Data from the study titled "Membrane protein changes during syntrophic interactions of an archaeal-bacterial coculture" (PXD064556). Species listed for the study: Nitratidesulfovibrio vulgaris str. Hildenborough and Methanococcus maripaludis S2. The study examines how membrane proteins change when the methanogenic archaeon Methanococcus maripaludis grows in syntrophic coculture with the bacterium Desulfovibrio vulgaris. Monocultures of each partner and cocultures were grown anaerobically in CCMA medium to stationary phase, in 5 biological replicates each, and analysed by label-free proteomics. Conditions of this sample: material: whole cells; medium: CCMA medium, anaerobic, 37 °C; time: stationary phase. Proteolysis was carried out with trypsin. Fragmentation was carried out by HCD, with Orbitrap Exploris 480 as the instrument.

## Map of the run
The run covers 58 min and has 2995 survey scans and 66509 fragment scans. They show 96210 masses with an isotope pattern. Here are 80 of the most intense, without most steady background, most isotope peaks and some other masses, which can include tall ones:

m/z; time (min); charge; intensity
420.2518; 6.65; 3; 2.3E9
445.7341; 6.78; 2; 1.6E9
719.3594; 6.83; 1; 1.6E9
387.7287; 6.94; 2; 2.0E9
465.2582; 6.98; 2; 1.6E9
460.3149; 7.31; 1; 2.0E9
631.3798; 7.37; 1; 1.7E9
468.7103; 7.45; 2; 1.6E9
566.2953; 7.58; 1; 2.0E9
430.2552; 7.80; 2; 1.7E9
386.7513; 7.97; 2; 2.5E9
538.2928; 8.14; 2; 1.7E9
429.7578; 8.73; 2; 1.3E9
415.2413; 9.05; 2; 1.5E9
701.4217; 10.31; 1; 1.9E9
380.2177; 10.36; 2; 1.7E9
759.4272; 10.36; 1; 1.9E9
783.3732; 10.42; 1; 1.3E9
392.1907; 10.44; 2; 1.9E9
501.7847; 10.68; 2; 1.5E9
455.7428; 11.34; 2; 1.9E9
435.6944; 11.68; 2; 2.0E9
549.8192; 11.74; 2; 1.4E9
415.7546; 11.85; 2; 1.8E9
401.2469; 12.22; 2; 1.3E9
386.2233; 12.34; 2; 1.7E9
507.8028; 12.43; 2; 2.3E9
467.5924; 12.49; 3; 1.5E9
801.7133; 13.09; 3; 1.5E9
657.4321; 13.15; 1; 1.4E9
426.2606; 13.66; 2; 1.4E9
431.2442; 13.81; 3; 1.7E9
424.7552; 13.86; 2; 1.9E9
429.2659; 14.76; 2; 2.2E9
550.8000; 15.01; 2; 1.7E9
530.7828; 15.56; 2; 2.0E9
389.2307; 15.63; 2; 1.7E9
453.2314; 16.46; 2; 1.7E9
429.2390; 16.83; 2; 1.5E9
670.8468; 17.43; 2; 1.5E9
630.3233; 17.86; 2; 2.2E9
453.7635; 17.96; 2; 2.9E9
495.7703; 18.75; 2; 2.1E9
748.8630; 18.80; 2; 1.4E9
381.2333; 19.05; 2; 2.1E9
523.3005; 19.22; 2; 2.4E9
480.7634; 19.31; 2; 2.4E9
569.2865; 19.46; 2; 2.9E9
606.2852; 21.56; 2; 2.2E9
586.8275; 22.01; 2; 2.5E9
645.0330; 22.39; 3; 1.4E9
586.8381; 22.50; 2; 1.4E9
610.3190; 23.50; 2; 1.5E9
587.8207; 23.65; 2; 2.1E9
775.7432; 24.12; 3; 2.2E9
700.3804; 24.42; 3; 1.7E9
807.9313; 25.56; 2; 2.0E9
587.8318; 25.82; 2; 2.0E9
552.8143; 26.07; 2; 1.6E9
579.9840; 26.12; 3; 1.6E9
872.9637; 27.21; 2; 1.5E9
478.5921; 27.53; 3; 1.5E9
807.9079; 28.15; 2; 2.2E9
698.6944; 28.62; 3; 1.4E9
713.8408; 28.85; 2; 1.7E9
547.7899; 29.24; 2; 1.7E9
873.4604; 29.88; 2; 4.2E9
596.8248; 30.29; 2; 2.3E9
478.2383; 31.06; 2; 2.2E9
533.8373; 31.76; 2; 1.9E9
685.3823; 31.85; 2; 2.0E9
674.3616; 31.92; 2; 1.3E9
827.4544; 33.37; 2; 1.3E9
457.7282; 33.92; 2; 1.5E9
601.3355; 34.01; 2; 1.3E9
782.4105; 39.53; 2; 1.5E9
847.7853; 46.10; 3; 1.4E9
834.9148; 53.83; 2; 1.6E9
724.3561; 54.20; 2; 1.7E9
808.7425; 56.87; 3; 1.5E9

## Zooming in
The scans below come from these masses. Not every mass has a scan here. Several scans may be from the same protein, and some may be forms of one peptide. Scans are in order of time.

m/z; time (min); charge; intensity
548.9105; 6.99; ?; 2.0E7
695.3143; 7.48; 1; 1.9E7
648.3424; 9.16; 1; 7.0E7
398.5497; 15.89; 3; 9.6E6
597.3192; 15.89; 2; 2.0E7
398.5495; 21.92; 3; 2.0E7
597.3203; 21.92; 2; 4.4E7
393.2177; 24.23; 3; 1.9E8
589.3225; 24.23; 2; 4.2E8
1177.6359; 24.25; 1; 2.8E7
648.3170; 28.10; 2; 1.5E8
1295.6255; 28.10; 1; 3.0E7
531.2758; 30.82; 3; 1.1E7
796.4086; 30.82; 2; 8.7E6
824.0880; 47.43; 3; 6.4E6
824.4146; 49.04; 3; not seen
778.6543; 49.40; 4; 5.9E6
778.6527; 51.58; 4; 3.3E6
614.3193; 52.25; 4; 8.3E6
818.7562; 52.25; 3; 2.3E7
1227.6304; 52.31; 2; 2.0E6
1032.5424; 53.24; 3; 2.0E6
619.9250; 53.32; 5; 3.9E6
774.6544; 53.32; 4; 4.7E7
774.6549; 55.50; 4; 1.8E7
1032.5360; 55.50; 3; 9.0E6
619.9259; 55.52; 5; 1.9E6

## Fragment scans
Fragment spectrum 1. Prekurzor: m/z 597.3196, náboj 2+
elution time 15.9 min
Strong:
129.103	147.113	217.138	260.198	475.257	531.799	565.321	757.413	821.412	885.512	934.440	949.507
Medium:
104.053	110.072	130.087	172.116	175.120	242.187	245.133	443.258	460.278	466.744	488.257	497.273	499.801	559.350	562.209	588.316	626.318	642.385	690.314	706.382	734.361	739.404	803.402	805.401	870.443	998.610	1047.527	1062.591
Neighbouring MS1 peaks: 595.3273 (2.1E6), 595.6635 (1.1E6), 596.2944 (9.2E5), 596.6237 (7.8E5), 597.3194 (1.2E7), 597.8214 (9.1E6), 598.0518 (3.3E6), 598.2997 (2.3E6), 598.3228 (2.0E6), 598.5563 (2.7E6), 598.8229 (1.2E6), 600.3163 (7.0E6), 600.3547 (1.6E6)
Rank 1: MLKDM(ox)VAEIK
Conf.: 99%
Could also be: none
What each peak is: 104.053 is immonium M, 129.103 is y1-H2O, 130.087 is y1-NH3, 147.113 is y1, 217.138 is a2, 242.187 is y2-H2O, 245.133 is b2, 260.198 is y2, 443.258 is y8-CH4SO++, 460.278 is y4, 466.744 is y8-NH3++, 475.257 is y8++, 488.257 is b4, 499.801 is y9-CH4SO++, 531.799 is y9++, 559.350 is y5, 565.321 is prec-CH4SO++, 588.316 is prec-H2O++, 642.385 is y6-CH4SO, 706.382 is y6, 734.361 is b6, 757.413 is y7-CH4SO, 803.402 is y7-H2O, 805.401 is b7, 821.412 is y7, 870.443 is b8-CH4SO, 885.512 is y8-CH4SO, 934.440 is b8, 949.507 is y8, 1047.527 is b9, 1062.591 is y9

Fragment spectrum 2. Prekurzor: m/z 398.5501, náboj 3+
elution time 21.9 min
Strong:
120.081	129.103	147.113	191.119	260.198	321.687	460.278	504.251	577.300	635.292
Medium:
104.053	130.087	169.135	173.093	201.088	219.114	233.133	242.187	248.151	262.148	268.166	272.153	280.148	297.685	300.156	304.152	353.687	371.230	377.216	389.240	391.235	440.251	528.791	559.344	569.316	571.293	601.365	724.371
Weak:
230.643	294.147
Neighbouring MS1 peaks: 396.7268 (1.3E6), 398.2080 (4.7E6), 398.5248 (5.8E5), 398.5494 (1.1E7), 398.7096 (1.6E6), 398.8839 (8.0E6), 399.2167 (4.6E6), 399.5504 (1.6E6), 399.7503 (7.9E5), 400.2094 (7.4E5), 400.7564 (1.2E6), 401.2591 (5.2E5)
The same neutral mass as scan 1, at another charge, but 6 min later. A modification may sit on another residue here, which would move the fragments between the two sites. Recurring here: scan 1's y1, y2, y4 and y5.
Rank 1: M(ox)LKDMVAEIK
Conf.: 95%
Could also be: MLKDM(ox)VAEIK 5%
What each peak is for the leading candidate: 104.053 is immonium M, 129.103 is y1-H2O, 130.087 is y1-NH3, 147.113 is y1, 173.093 is int AE-CO, 201.088 is int AE, 230.643 is y4++, 233.133 is a2, 242.187 is y2-H2O, 260.198 is y2, 300.156 is int VAE, 371.230 is y3-H2O, 377.216 is prec-CH4SO+++, 389.240 is y3, 440.251 is b4-CH4SO, 460.278 is y4, 504.251 is b4, 559.344 is y5, 571.293 is b5-CH4SO, 635.292 is b5

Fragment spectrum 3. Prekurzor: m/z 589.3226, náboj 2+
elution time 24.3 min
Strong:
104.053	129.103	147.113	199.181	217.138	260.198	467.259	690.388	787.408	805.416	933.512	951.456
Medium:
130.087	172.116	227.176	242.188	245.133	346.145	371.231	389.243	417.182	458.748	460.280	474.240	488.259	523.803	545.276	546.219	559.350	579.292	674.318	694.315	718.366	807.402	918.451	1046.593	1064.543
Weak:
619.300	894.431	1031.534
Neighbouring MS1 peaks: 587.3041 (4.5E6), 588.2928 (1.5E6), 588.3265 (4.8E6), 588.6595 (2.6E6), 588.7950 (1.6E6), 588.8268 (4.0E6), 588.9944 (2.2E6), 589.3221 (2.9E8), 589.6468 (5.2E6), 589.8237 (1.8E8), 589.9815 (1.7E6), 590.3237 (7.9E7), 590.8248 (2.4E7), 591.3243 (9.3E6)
Against scan 1, this peptide measures about 15.99 Da lighter. The peaks in common include that scan's b2, b4, y1, y2, y4 and y5. Shifted by that mass: that scan's b6 to 718.366, b8 to 918.451, b9 to 1031.534, y6 to 690.388, y7 to 805.416.
Rank 1: MLKDMVAEIK
Conf.: 99%
Could also be: none
What each peak is: 104.053 is immonium M, 129.103 is y1-H2O, 130.087 is y1-NH3, 147.113 is y1, 217.138 is a2, 242.188 is y2-H2O, 245.133 is b2, 260.198 is y2, 346.145 is int DMV, 371.231 is y3-H2O, 389.243 is y3, 417.182 is int DMVA, 458.748 is y8-NH3++, 460.280 is y4, 467.259 is y8++, 474.240 is int KDMV, 488.259 is b4, 523.803 is y9++, 559.350 is y5, 619.300 is b5, 690.388 is y6, 718.366 is b6, 787.408 is y7-H2O, 805.416 is y7, 918.451 is b8, 933.512 is y8, 1031.534 is b9, 1046.593 is y9

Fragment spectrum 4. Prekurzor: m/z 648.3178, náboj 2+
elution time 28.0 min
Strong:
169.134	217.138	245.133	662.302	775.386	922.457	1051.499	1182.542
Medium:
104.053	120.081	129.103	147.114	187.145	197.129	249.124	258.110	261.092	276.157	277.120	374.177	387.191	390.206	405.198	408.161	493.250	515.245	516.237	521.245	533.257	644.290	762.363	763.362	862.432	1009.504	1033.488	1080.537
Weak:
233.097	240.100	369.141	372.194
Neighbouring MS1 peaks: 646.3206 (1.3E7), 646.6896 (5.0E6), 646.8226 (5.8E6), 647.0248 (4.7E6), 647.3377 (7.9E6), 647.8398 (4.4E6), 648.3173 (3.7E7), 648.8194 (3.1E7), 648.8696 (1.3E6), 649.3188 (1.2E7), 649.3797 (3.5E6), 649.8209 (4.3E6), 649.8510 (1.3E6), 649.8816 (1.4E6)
Rank 1: LMEFIEQEEK
Conf.: 99%
Could also be: none
What each peak is: 104.053 is immonium M, 120.081 is immonium F, 129.103 is y1-H2O, 147.114 is y1, 217.138 is a2, 233.097 is int ME-CO, 240.100 is int EQ-H2O, 245.133 is b2, 249.124 is int EF-CO, 258.110 is int EQ, 261.092 is int ME, 276.157 is y2, 277.120 is int EF, 372.194 is int EFI-H2O, 374.177 is b3, 387.191 is y3-H2O, 390.206 is int EFI, 405.198 is y3, 408.161 is int MEF, 493.250 is a4, 515.245 is y4-H2O, 516.237 is y4-NH3, 521.245 is b4, 533.257 is y4, 644.290 is y5-H2O, 662.302 is y5, 775.386 is y6, 922.457 is y7, 1033.488 is y8-H2O, 1051.499 is y8, 1182.542 is y9

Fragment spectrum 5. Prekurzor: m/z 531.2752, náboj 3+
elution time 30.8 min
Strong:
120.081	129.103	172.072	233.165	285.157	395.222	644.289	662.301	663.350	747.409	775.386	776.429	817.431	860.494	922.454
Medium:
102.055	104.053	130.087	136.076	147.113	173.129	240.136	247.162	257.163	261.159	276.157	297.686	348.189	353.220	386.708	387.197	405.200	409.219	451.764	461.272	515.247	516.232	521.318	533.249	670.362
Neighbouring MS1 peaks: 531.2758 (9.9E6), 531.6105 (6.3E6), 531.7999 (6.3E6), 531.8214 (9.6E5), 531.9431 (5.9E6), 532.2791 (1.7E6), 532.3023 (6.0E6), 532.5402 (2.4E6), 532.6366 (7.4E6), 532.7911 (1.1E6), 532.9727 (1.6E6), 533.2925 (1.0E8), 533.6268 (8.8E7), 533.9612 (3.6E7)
Compared with scan 4, this peptide measures about 296.18 Da heavier. The peaks in common include scan 4's y1, y2, y3, y5, y6 and y7. Moved by the same mass: scan 4's b3 to 670.362 (b6 here), b4 to 817.431 (b7 here).
Rank 1: PAKLMEFIEQEEK
Conf.: 99%
Could also be: none
What each peak is: 102.055 is immonium E, 104.053 is immonium M, 120.081 is immonium F, 129.103 is y1-H2O, 130.087 is y1-NH3, 147.113 is y1, 233.165 is int FI-CO, 261.159 is int FI, 276.157 is y2, 405.200 is y3, 409.219 is b7++, 515.247 is y4-H2O, 516.232 is y4-NH3, 644.289 is y5-H2O, 662.301 is y5, 670.362 is b6, 775.386 is y6, 817.431 is b7, 922.454 is y7

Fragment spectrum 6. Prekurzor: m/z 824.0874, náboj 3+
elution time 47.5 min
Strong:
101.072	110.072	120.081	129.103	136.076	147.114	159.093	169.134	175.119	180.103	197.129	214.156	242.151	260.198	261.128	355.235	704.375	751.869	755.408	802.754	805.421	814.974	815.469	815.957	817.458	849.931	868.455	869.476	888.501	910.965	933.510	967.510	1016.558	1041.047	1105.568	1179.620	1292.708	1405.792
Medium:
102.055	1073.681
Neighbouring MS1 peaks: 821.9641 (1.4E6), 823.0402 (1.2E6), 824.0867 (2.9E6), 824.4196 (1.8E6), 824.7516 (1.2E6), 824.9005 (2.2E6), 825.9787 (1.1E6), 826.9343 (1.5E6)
Relative to scan 3, the neutral mass is about 1292.61 Da heavier. Recurring here: that scan's y1, y2, y7 and y8.
Rank 1: LM(ox)EFIEQEEKMLKDMVAEIK
Conf.: 90%
Could also be: none
What each peak is: 101.072 is immonium Q, 102.055 is immonium E, 120.081 is immonium F, 129.103 is y1-H2O, 147.114 is y1, 197.129 is b2-CH4SO, 260.198 is y2, 261.128 is b2, 802.754 is prec-CH4SO+++, 805.421 is y7, 910.965 is y15++, 933.510 is y8, 967.510 is y16++, 1041.047 is y17++, 1105.568 is y18++
Another precursor seems to contribute: QILLYQALGFDLPR, charge 2, m/z 823.97; its peaks: 175.119 is y1, 242.151 is b2, 355.235 is b3, 704.375 is y6, 817.458 is y7, 888.501 is y8, 1016.558 is y9, 1179.620 is y10, 1292.708 is y11, 1405.792 is y12

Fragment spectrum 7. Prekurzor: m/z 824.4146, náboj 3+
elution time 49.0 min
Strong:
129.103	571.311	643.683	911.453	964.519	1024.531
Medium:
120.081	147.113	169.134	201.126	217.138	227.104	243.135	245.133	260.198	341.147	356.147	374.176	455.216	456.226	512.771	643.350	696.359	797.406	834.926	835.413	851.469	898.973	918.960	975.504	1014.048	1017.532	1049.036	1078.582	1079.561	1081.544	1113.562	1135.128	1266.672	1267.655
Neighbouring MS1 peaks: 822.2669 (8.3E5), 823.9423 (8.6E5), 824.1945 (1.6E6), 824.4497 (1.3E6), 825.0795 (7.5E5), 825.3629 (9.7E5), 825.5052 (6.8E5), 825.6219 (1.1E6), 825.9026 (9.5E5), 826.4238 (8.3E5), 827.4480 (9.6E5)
Rank 1: LMEFIEQEEKM(ox)LKDMVAEIK isolated at M+1
Conf.: 50%
Could also be: LMEFIEQEEKMLKDM(ox)VAEIK isolated at M+1 40%
What each peak is for the leading candidate: 120.081 is immonium F, 129.103 is y1-H2O, 147.113 is y1, 217.138 is a2, 245.133 is b2, 260.198 is y2, 374.176 is b3, 918.960 is y15++, 975.504 is y16++, 1049.036 is y17++, 1113.562 is y18++

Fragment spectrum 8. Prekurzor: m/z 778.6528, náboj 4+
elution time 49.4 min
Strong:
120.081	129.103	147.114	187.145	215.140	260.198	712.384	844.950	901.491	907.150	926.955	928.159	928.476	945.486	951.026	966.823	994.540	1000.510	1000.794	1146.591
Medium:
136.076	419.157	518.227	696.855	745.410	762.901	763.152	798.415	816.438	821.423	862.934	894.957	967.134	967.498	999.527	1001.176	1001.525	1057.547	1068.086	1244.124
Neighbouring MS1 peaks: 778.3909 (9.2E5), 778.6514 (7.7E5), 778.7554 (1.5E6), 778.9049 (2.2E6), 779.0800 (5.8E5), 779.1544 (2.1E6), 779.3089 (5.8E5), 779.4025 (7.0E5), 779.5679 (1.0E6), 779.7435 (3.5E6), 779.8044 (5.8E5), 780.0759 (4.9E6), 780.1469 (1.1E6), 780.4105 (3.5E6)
Relative to scan 1, the neutral mass is about 1917.96 Da heavier. The peaks in common include scan 1's y1, y2 and y7.
Rank 1: ITDPAKLMEFIEQEEKM(ox)LKDM(ox)VAEIK
Conf.: 90%
Could also be: none
What each peak is: 120.081 is immonium F, 129.103 is y1-H2O, 147.114 is y1, 187.145 is a2, 215.140 is b2, 260.198 is y2, 798.415 is y13++, 821.423 is y7, 894.957 is y15-CH4SO++, 926.955 is y15++, 928.159 is y23+++, 999.527 is b9, 1146.591 is b10

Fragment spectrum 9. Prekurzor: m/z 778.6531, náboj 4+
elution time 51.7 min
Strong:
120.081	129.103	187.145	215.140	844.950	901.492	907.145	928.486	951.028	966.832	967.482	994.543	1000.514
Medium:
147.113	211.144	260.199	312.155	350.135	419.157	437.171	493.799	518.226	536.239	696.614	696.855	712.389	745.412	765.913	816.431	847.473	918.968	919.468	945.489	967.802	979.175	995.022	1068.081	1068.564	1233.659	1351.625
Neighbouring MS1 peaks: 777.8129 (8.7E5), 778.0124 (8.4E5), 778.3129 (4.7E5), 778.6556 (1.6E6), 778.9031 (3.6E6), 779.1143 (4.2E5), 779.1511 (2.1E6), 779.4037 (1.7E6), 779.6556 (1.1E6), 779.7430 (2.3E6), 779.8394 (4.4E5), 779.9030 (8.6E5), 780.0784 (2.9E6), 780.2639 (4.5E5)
Rank 1: ITDPAKLM(ox)EFIEQEEKMLKDM(ox)VAEIK
Conf.: 25%
Could also be: ITDPAKLM(ox)EFIEQEEKM(ox)LKDMVAEIK 20%; ITDPAKLMEFIEQEEKM(ox)LKDM(ox)VAEIK 10%
What each peak is for the leading candidate: 120.081 is immonium F, 129.103 is y1-H2O, 147.113 is y1, 187.145 is a2, 215.140 is b2, 260.199 is y2, 312.155 is b3-H2O, 918.968 is y15++, 919.468 is y15++ M+1

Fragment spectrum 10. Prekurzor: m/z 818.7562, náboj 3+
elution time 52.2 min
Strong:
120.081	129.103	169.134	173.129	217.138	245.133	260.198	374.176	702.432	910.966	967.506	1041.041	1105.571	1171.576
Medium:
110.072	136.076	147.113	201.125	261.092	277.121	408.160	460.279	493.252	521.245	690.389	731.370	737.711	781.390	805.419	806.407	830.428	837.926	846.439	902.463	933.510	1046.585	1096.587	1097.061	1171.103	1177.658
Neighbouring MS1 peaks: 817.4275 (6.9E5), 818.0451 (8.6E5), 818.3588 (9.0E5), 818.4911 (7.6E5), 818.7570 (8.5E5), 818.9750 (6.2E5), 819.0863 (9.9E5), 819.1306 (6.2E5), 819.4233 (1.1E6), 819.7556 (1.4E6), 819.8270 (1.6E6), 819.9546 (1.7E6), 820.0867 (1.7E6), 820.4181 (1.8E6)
Relative to scan 6, the neutral mass is about 15.99 Da lighter. The peaks in common include scan 6's y1, y2, y7, y8, y15++, y16++, y17++ and y18++. Moved by the same mass: that scan's b2 to 245.133.
Rank 1: LMEFIEQEEKMLKDMVAEIK
Conf.: 99%
Could also be: none
What each peak is: 120.081 is immonium F, 129.103 is y1-H2O, 147.113 is y1, 217.138 is a2, 245.133 is b2, 260.198 is y2, 261.092 is int ME, 277.121 is int EF, 374.176 is b3, 408.160 is int MEF, 460.279 is y4, 493.252 is a4, 521.245 is b4, 690.389 is y6, 805.419 is y7, 837.926 is y14-NH3++, 846.439 is y14++, 910.966 is y15++, 933.510 is y8, 967.506 is y16++, 1041.041 is y17++, 1105.571 is y18++

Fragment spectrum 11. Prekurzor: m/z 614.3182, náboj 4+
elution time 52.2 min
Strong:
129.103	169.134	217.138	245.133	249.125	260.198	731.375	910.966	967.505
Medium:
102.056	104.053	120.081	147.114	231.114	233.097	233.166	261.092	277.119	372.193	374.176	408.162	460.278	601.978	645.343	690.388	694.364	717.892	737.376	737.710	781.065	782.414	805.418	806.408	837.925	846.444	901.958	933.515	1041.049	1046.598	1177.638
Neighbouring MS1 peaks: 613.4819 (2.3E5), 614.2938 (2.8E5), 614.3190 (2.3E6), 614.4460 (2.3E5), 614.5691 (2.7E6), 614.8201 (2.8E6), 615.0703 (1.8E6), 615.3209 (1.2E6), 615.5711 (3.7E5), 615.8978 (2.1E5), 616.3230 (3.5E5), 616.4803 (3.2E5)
Same neutral mass as scan 10, at another charge and at about the same time. Recurring here: scan 10's y4, y6, y7, y8, y14++, y15++, y16++ and y17++.
Rank 1: LMEFIEQEEKMLKDMVAEIK
Conf.: 99%
Could also be: none
What each peak is: 102.056 is immonium E, 104.053 is immonium M, 120.081 is immonium F, 129.103 is y1-H2O, 147.114 is y1, 217.138 is a2, 233.097 is int ME-CO, 245.133 is b2, 249.125 is int EF-CO, 260.198 is y2, 261.092 is int ME, 277.119 is int EF, 374.176 is b3, 408.162 is int MEF, 460.278 is y4, 645.343 is y16+++, 690.388 is y6, 694.364 is y17+++, 717.892 is y12++, 737.376 is y18+++, 737.710 is y18+++ M+1, 781.065 is y19+++, 782.414 is y13++, 805.418 is y7, 837.925 is y14-NH3++, 846.444 is y14++, 901.958 is y15-H2O++, 910.966 is y15++, 933.515 is y8, 967.505 is y16++, 1041.049 is y17++, 1046.598 is y9, 1177.638 is y10

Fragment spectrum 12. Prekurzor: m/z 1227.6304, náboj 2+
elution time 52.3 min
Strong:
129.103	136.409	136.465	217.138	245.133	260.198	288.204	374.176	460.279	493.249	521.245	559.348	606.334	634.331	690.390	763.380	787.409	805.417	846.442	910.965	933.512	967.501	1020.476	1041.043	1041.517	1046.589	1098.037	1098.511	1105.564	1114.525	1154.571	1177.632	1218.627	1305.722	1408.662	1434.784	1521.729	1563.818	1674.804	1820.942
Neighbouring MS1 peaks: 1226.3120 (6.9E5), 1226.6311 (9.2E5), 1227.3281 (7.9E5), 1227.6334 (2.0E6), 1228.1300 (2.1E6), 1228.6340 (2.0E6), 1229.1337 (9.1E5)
The same neutral mass as scan 10, in a different charge state and at about the same time. The peaks in common include scan 10's y6, y7, y8, y14++, y15++, y16++, y17++ and y18++.
Rank 1: LMEFIEQEEKMLKDMVAEIK
Conf.: 99%
Could also be: none
What each peak is: 129.103 is y1-H2O, 217.138 is a2, 245.133 is b2, 260.198 is y2, 374.176 is b3, 460.279 is y4, 493.249 is a4, 521.245 is b4, 559.348 is y5, 606.334 is a5, 634.331 is b5, 690.390 is y6, 763.380 is b6, 787.409 is y7-H2O, 805.417 is y7, 846.442 is y14++, 910.965 is y15++, 933.512 is y8, 967.501 is y16++, 1020.476 is b8, 1041.043 is y17++, 1046.589 is y9, 1098.037 is b18++, 1105.564 is y18++, 1154.571 is b19++, 1177.632 is y10, 1218.627 is prec-H2O++, 1305.722 is y11, 1408.662 is b11, 1434.784 is y12, 1521.729 is b12, 1563.818 is y13

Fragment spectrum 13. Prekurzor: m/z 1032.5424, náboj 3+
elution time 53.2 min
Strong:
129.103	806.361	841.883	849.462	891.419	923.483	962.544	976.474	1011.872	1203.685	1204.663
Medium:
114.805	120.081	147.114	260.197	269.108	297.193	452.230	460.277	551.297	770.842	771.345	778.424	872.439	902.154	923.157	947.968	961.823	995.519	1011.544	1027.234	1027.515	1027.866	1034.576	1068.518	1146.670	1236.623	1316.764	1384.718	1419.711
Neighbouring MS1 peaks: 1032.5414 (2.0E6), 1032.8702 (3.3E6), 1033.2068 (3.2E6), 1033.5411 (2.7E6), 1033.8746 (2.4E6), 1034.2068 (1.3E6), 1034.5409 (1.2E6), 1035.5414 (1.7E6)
Rank 1: ITDPAKLMEFIEQEEKM(ox)LKDMVAEIK
Conf.: 25%
Could also be: ITDPAKLM(ox)EFIEQEEKMLKDMVAEIK 20%; ITDPAKLMEFIEQEEKMLKDM(ox)VAEIK 15%
What each peak is for the leading candidate: 120.081 is immonium F, 129.103 is y1-H2O, 147.114 is y1, 260.197 is y2, 460.277 is y4
Another precursor seems to contribute: MHYDLLVHVDSDDAAVLGLALANIVNYR, charge 3, m/z 1033.20; its peaks: 269.108 is b2, 551.297 is y4, 778.424 is y6, 849.462 is y7, 872.439 is b7, 962.544 is y8, 1146.670 is y10, 1203.685 is y11, 1316.764 is y12

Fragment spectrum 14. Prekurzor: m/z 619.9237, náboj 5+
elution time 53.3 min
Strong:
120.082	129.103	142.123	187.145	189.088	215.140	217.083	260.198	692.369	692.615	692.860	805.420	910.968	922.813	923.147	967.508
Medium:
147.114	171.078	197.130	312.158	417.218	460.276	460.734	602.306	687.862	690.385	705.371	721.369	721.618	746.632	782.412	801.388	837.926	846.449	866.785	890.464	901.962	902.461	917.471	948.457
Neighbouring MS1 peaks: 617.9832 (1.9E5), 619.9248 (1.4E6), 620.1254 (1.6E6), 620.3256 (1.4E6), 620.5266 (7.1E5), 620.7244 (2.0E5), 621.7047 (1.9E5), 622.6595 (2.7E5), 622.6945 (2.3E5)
Relative to scan 8, the neutral mass is about 16.00 Da lighter. Recurring here: scan 8's b2, y1 and y2. Shifted by that mass, divided by the ion's charge: scan 8's y7 to 805.420, y23+++ to 922.813.
Rank 1: ITDPAKLM(ox)EFIEQEEKMLKDMVAEIK
Conf.: 99%
Could also be: none
What each peak is: 120.082 is immonium F, 129.103 is y1-H2O, 147.114 is y1, 187.145 is a2, 189.088 is int TD-CO, 197.130 is b2-H2O, 215.140 is b2, 217.083 is int TD, 260.198 is y2, 312.158 is b3-H2O, 460.276 is y4, 690.385 is y6, 782.412 is y13++, 805.420 is y7, 837.926 is y14-NH3++, 846.449 is y14++, 866.785 is y21+++, 890.464 is y22+++, 901.962 is y15-H2O++, 902.461 is y15-NH3++, 910.968 is y15++, 922.813 is y23+++, 923.147 is y23+++ M+1, 967.508 is y16++

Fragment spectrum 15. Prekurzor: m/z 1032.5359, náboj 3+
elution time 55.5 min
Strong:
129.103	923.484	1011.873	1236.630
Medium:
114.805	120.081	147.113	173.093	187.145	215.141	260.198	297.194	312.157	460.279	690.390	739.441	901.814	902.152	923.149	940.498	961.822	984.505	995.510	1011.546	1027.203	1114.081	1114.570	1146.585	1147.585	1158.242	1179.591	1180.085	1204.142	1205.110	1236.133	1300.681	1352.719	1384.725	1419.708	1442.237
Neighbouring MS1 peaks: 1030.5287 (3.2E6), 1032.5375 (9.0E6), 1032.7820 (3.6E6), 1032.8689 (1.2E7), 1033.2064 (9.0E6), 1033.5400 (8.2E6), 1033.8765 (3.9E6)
Same neutral mass as scan 14, at another charge, but 2 min later. A modification may sit on another residue here, which would move the fragments between the two sites. The peaks in common include scan 14's b2, y1, y2, y4 and y6.
Rank 1: ITDPAKLMEFIEQEEKM(ox)LKDMVAEIK
Conf.: 80%
Could also be: ITDPAKLM(ox)EFIEQEEKMLKDMVAEIK 5%
What each peak is for the leading candidate: 120.081 is immonium F, 129.103 is y1-H2O, 147.113 is y1, 187.145 is a2, 215.141 is b2, 260.198 is y2, 312.157 is b3-H2O, 460.279 is y4, 690.390 is y6, 739.441 is b7, 1146.585 is b10

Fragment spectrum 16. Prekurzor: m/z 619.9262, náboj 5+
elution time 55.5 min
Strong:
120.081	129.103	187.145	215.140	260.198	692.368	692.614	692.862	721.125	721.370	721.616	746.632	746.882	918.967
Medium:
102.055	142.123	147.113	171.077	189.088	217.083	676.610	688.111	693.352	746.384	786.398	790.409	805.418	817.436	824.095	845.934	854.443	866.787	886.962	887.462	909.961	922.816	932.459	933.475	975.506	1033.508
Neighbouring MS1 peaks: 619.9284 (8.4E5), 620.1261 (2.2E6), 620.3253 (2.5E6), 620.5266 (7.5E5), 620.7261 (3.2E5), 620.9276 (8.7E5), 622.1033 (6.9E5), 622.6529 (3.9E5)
The same precursor as scan 14, but 2 min later. A modification may sit on another residue here, which would move the fragments between the two sites. Shared peaks include scan 14's b2, y1, y2, y7, y21+++ and y23+++.
Rank 1: ITDPAKLMEFIEQEEKM(ox)LKDMVAEIK
Conf.: 85%
Could also be: none
What each peak is: 102.055 is immonium E, 120.081 is immonium F, 129.103 is y1-H2O, 147.113 is y1, 187.145 is a2, 215.140 is b2, 260.198 is y2, 786.398 is y19+++, 790.409 is y13++, 805.418 is y7, 824.095 is y20+++, 845.934 is y14-NH3++, 854.443 is y14++, 866.787 is y21+++, 886.962 is y15-CH4SO++, 887.462 is y15-CH4SO++ M+1, 909.961 is y15-H2O++, 918.967 is y15++, 922.816 is y23+++, 975.506 is y16++

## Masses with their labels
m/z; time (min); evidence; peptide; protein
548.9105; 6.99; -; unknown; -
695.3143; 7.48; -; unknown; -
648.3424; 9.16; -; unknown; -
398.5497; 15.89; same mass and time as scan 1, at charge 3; MLKDM(ox)VAEIK; groL
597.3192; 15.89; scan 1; MLKDM(ox)VAEIK; groL
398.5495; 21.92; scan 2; M(ox)LKDMVAEIK (site uncertain); groL
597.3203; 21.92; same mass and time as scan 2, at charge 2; M(ox)LKDMVAEIK (site uncertain); groL
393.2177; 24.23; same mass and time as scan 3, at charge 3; MLKDMVAEIK; groL
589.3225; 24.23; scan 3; MLKDMVAEIK; groL
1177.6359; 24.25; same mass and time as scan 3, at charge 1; MLKDMVAEIK; groL
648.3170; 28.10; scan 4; LMEFIEQEEK; groL
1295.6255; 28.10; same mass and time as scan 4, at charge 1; LMEFIEQEEK; groL
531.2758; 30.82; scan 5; PAKLMEFIEQEEK; groL
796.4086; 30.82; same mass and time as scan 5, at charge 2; PAKLMEFIEQEEK; groL
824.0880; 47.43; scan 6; LM(ox)EFIEQEEKMLKDMVAEIK; groL
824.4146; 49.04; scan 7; LMEFIEQEEKM(ox)LKDMVAEIK isolated at M+1 (site uncertain); groL
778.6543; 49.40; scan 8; ITDPAKLMEFIEQEEKM(ox)LKDM(ox)VAEIK; groL
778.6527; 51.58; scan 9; ITDPAKLM(ox)EFIEQEEKMLKDM(ox)VAEIK (only a guess); groL, if the peptide is right
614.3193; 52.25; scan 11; LMEFIEQEEKMLKDMVAEIK; groL
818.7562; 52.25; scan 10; LMEFIEQEEKMLKDMVAEIK; groL
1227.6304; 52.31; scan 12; LMEFIEQEEKMLKDMVAEIK; groL
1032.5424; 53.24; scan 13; ITDPAKLMEFIEQEEKM(ox)LKDMVAEIK (only a guess); groL, if the peptide is right
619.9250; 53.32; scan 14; ITDPAKLM(ox)EFIEQEEKMLKDMVAEIK; groL
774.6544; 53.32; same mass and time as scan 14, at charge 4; ITDPAKLM(ox)EFIEQEEKMLKDMVAEIK; groL
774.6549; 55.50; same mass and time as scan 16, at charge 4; ITDPAKLMEFIEQEEKM(ox)LKDMVAEIK; groL
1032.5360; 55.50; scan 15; ITDPAKLMEFIEQEEKM(ox)LKDMVAEIK (site uncertain); groL
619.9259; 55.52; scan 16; ITDPAKLMEFIEQEEKM(ox)LKDMVAEIK; groL

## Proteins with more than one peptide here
- Scans 1, 2, 3, 4, 5, 6, 7, 8, 10, 11, 12, 14, 15 and 16: 5 peptides of Thermosome subunit (groL, A0A2L1CBG1, Methanococcus maripaludis). These scans cover residues 252-277 of its 543 residues. Scans 9 and 13 may belong here too.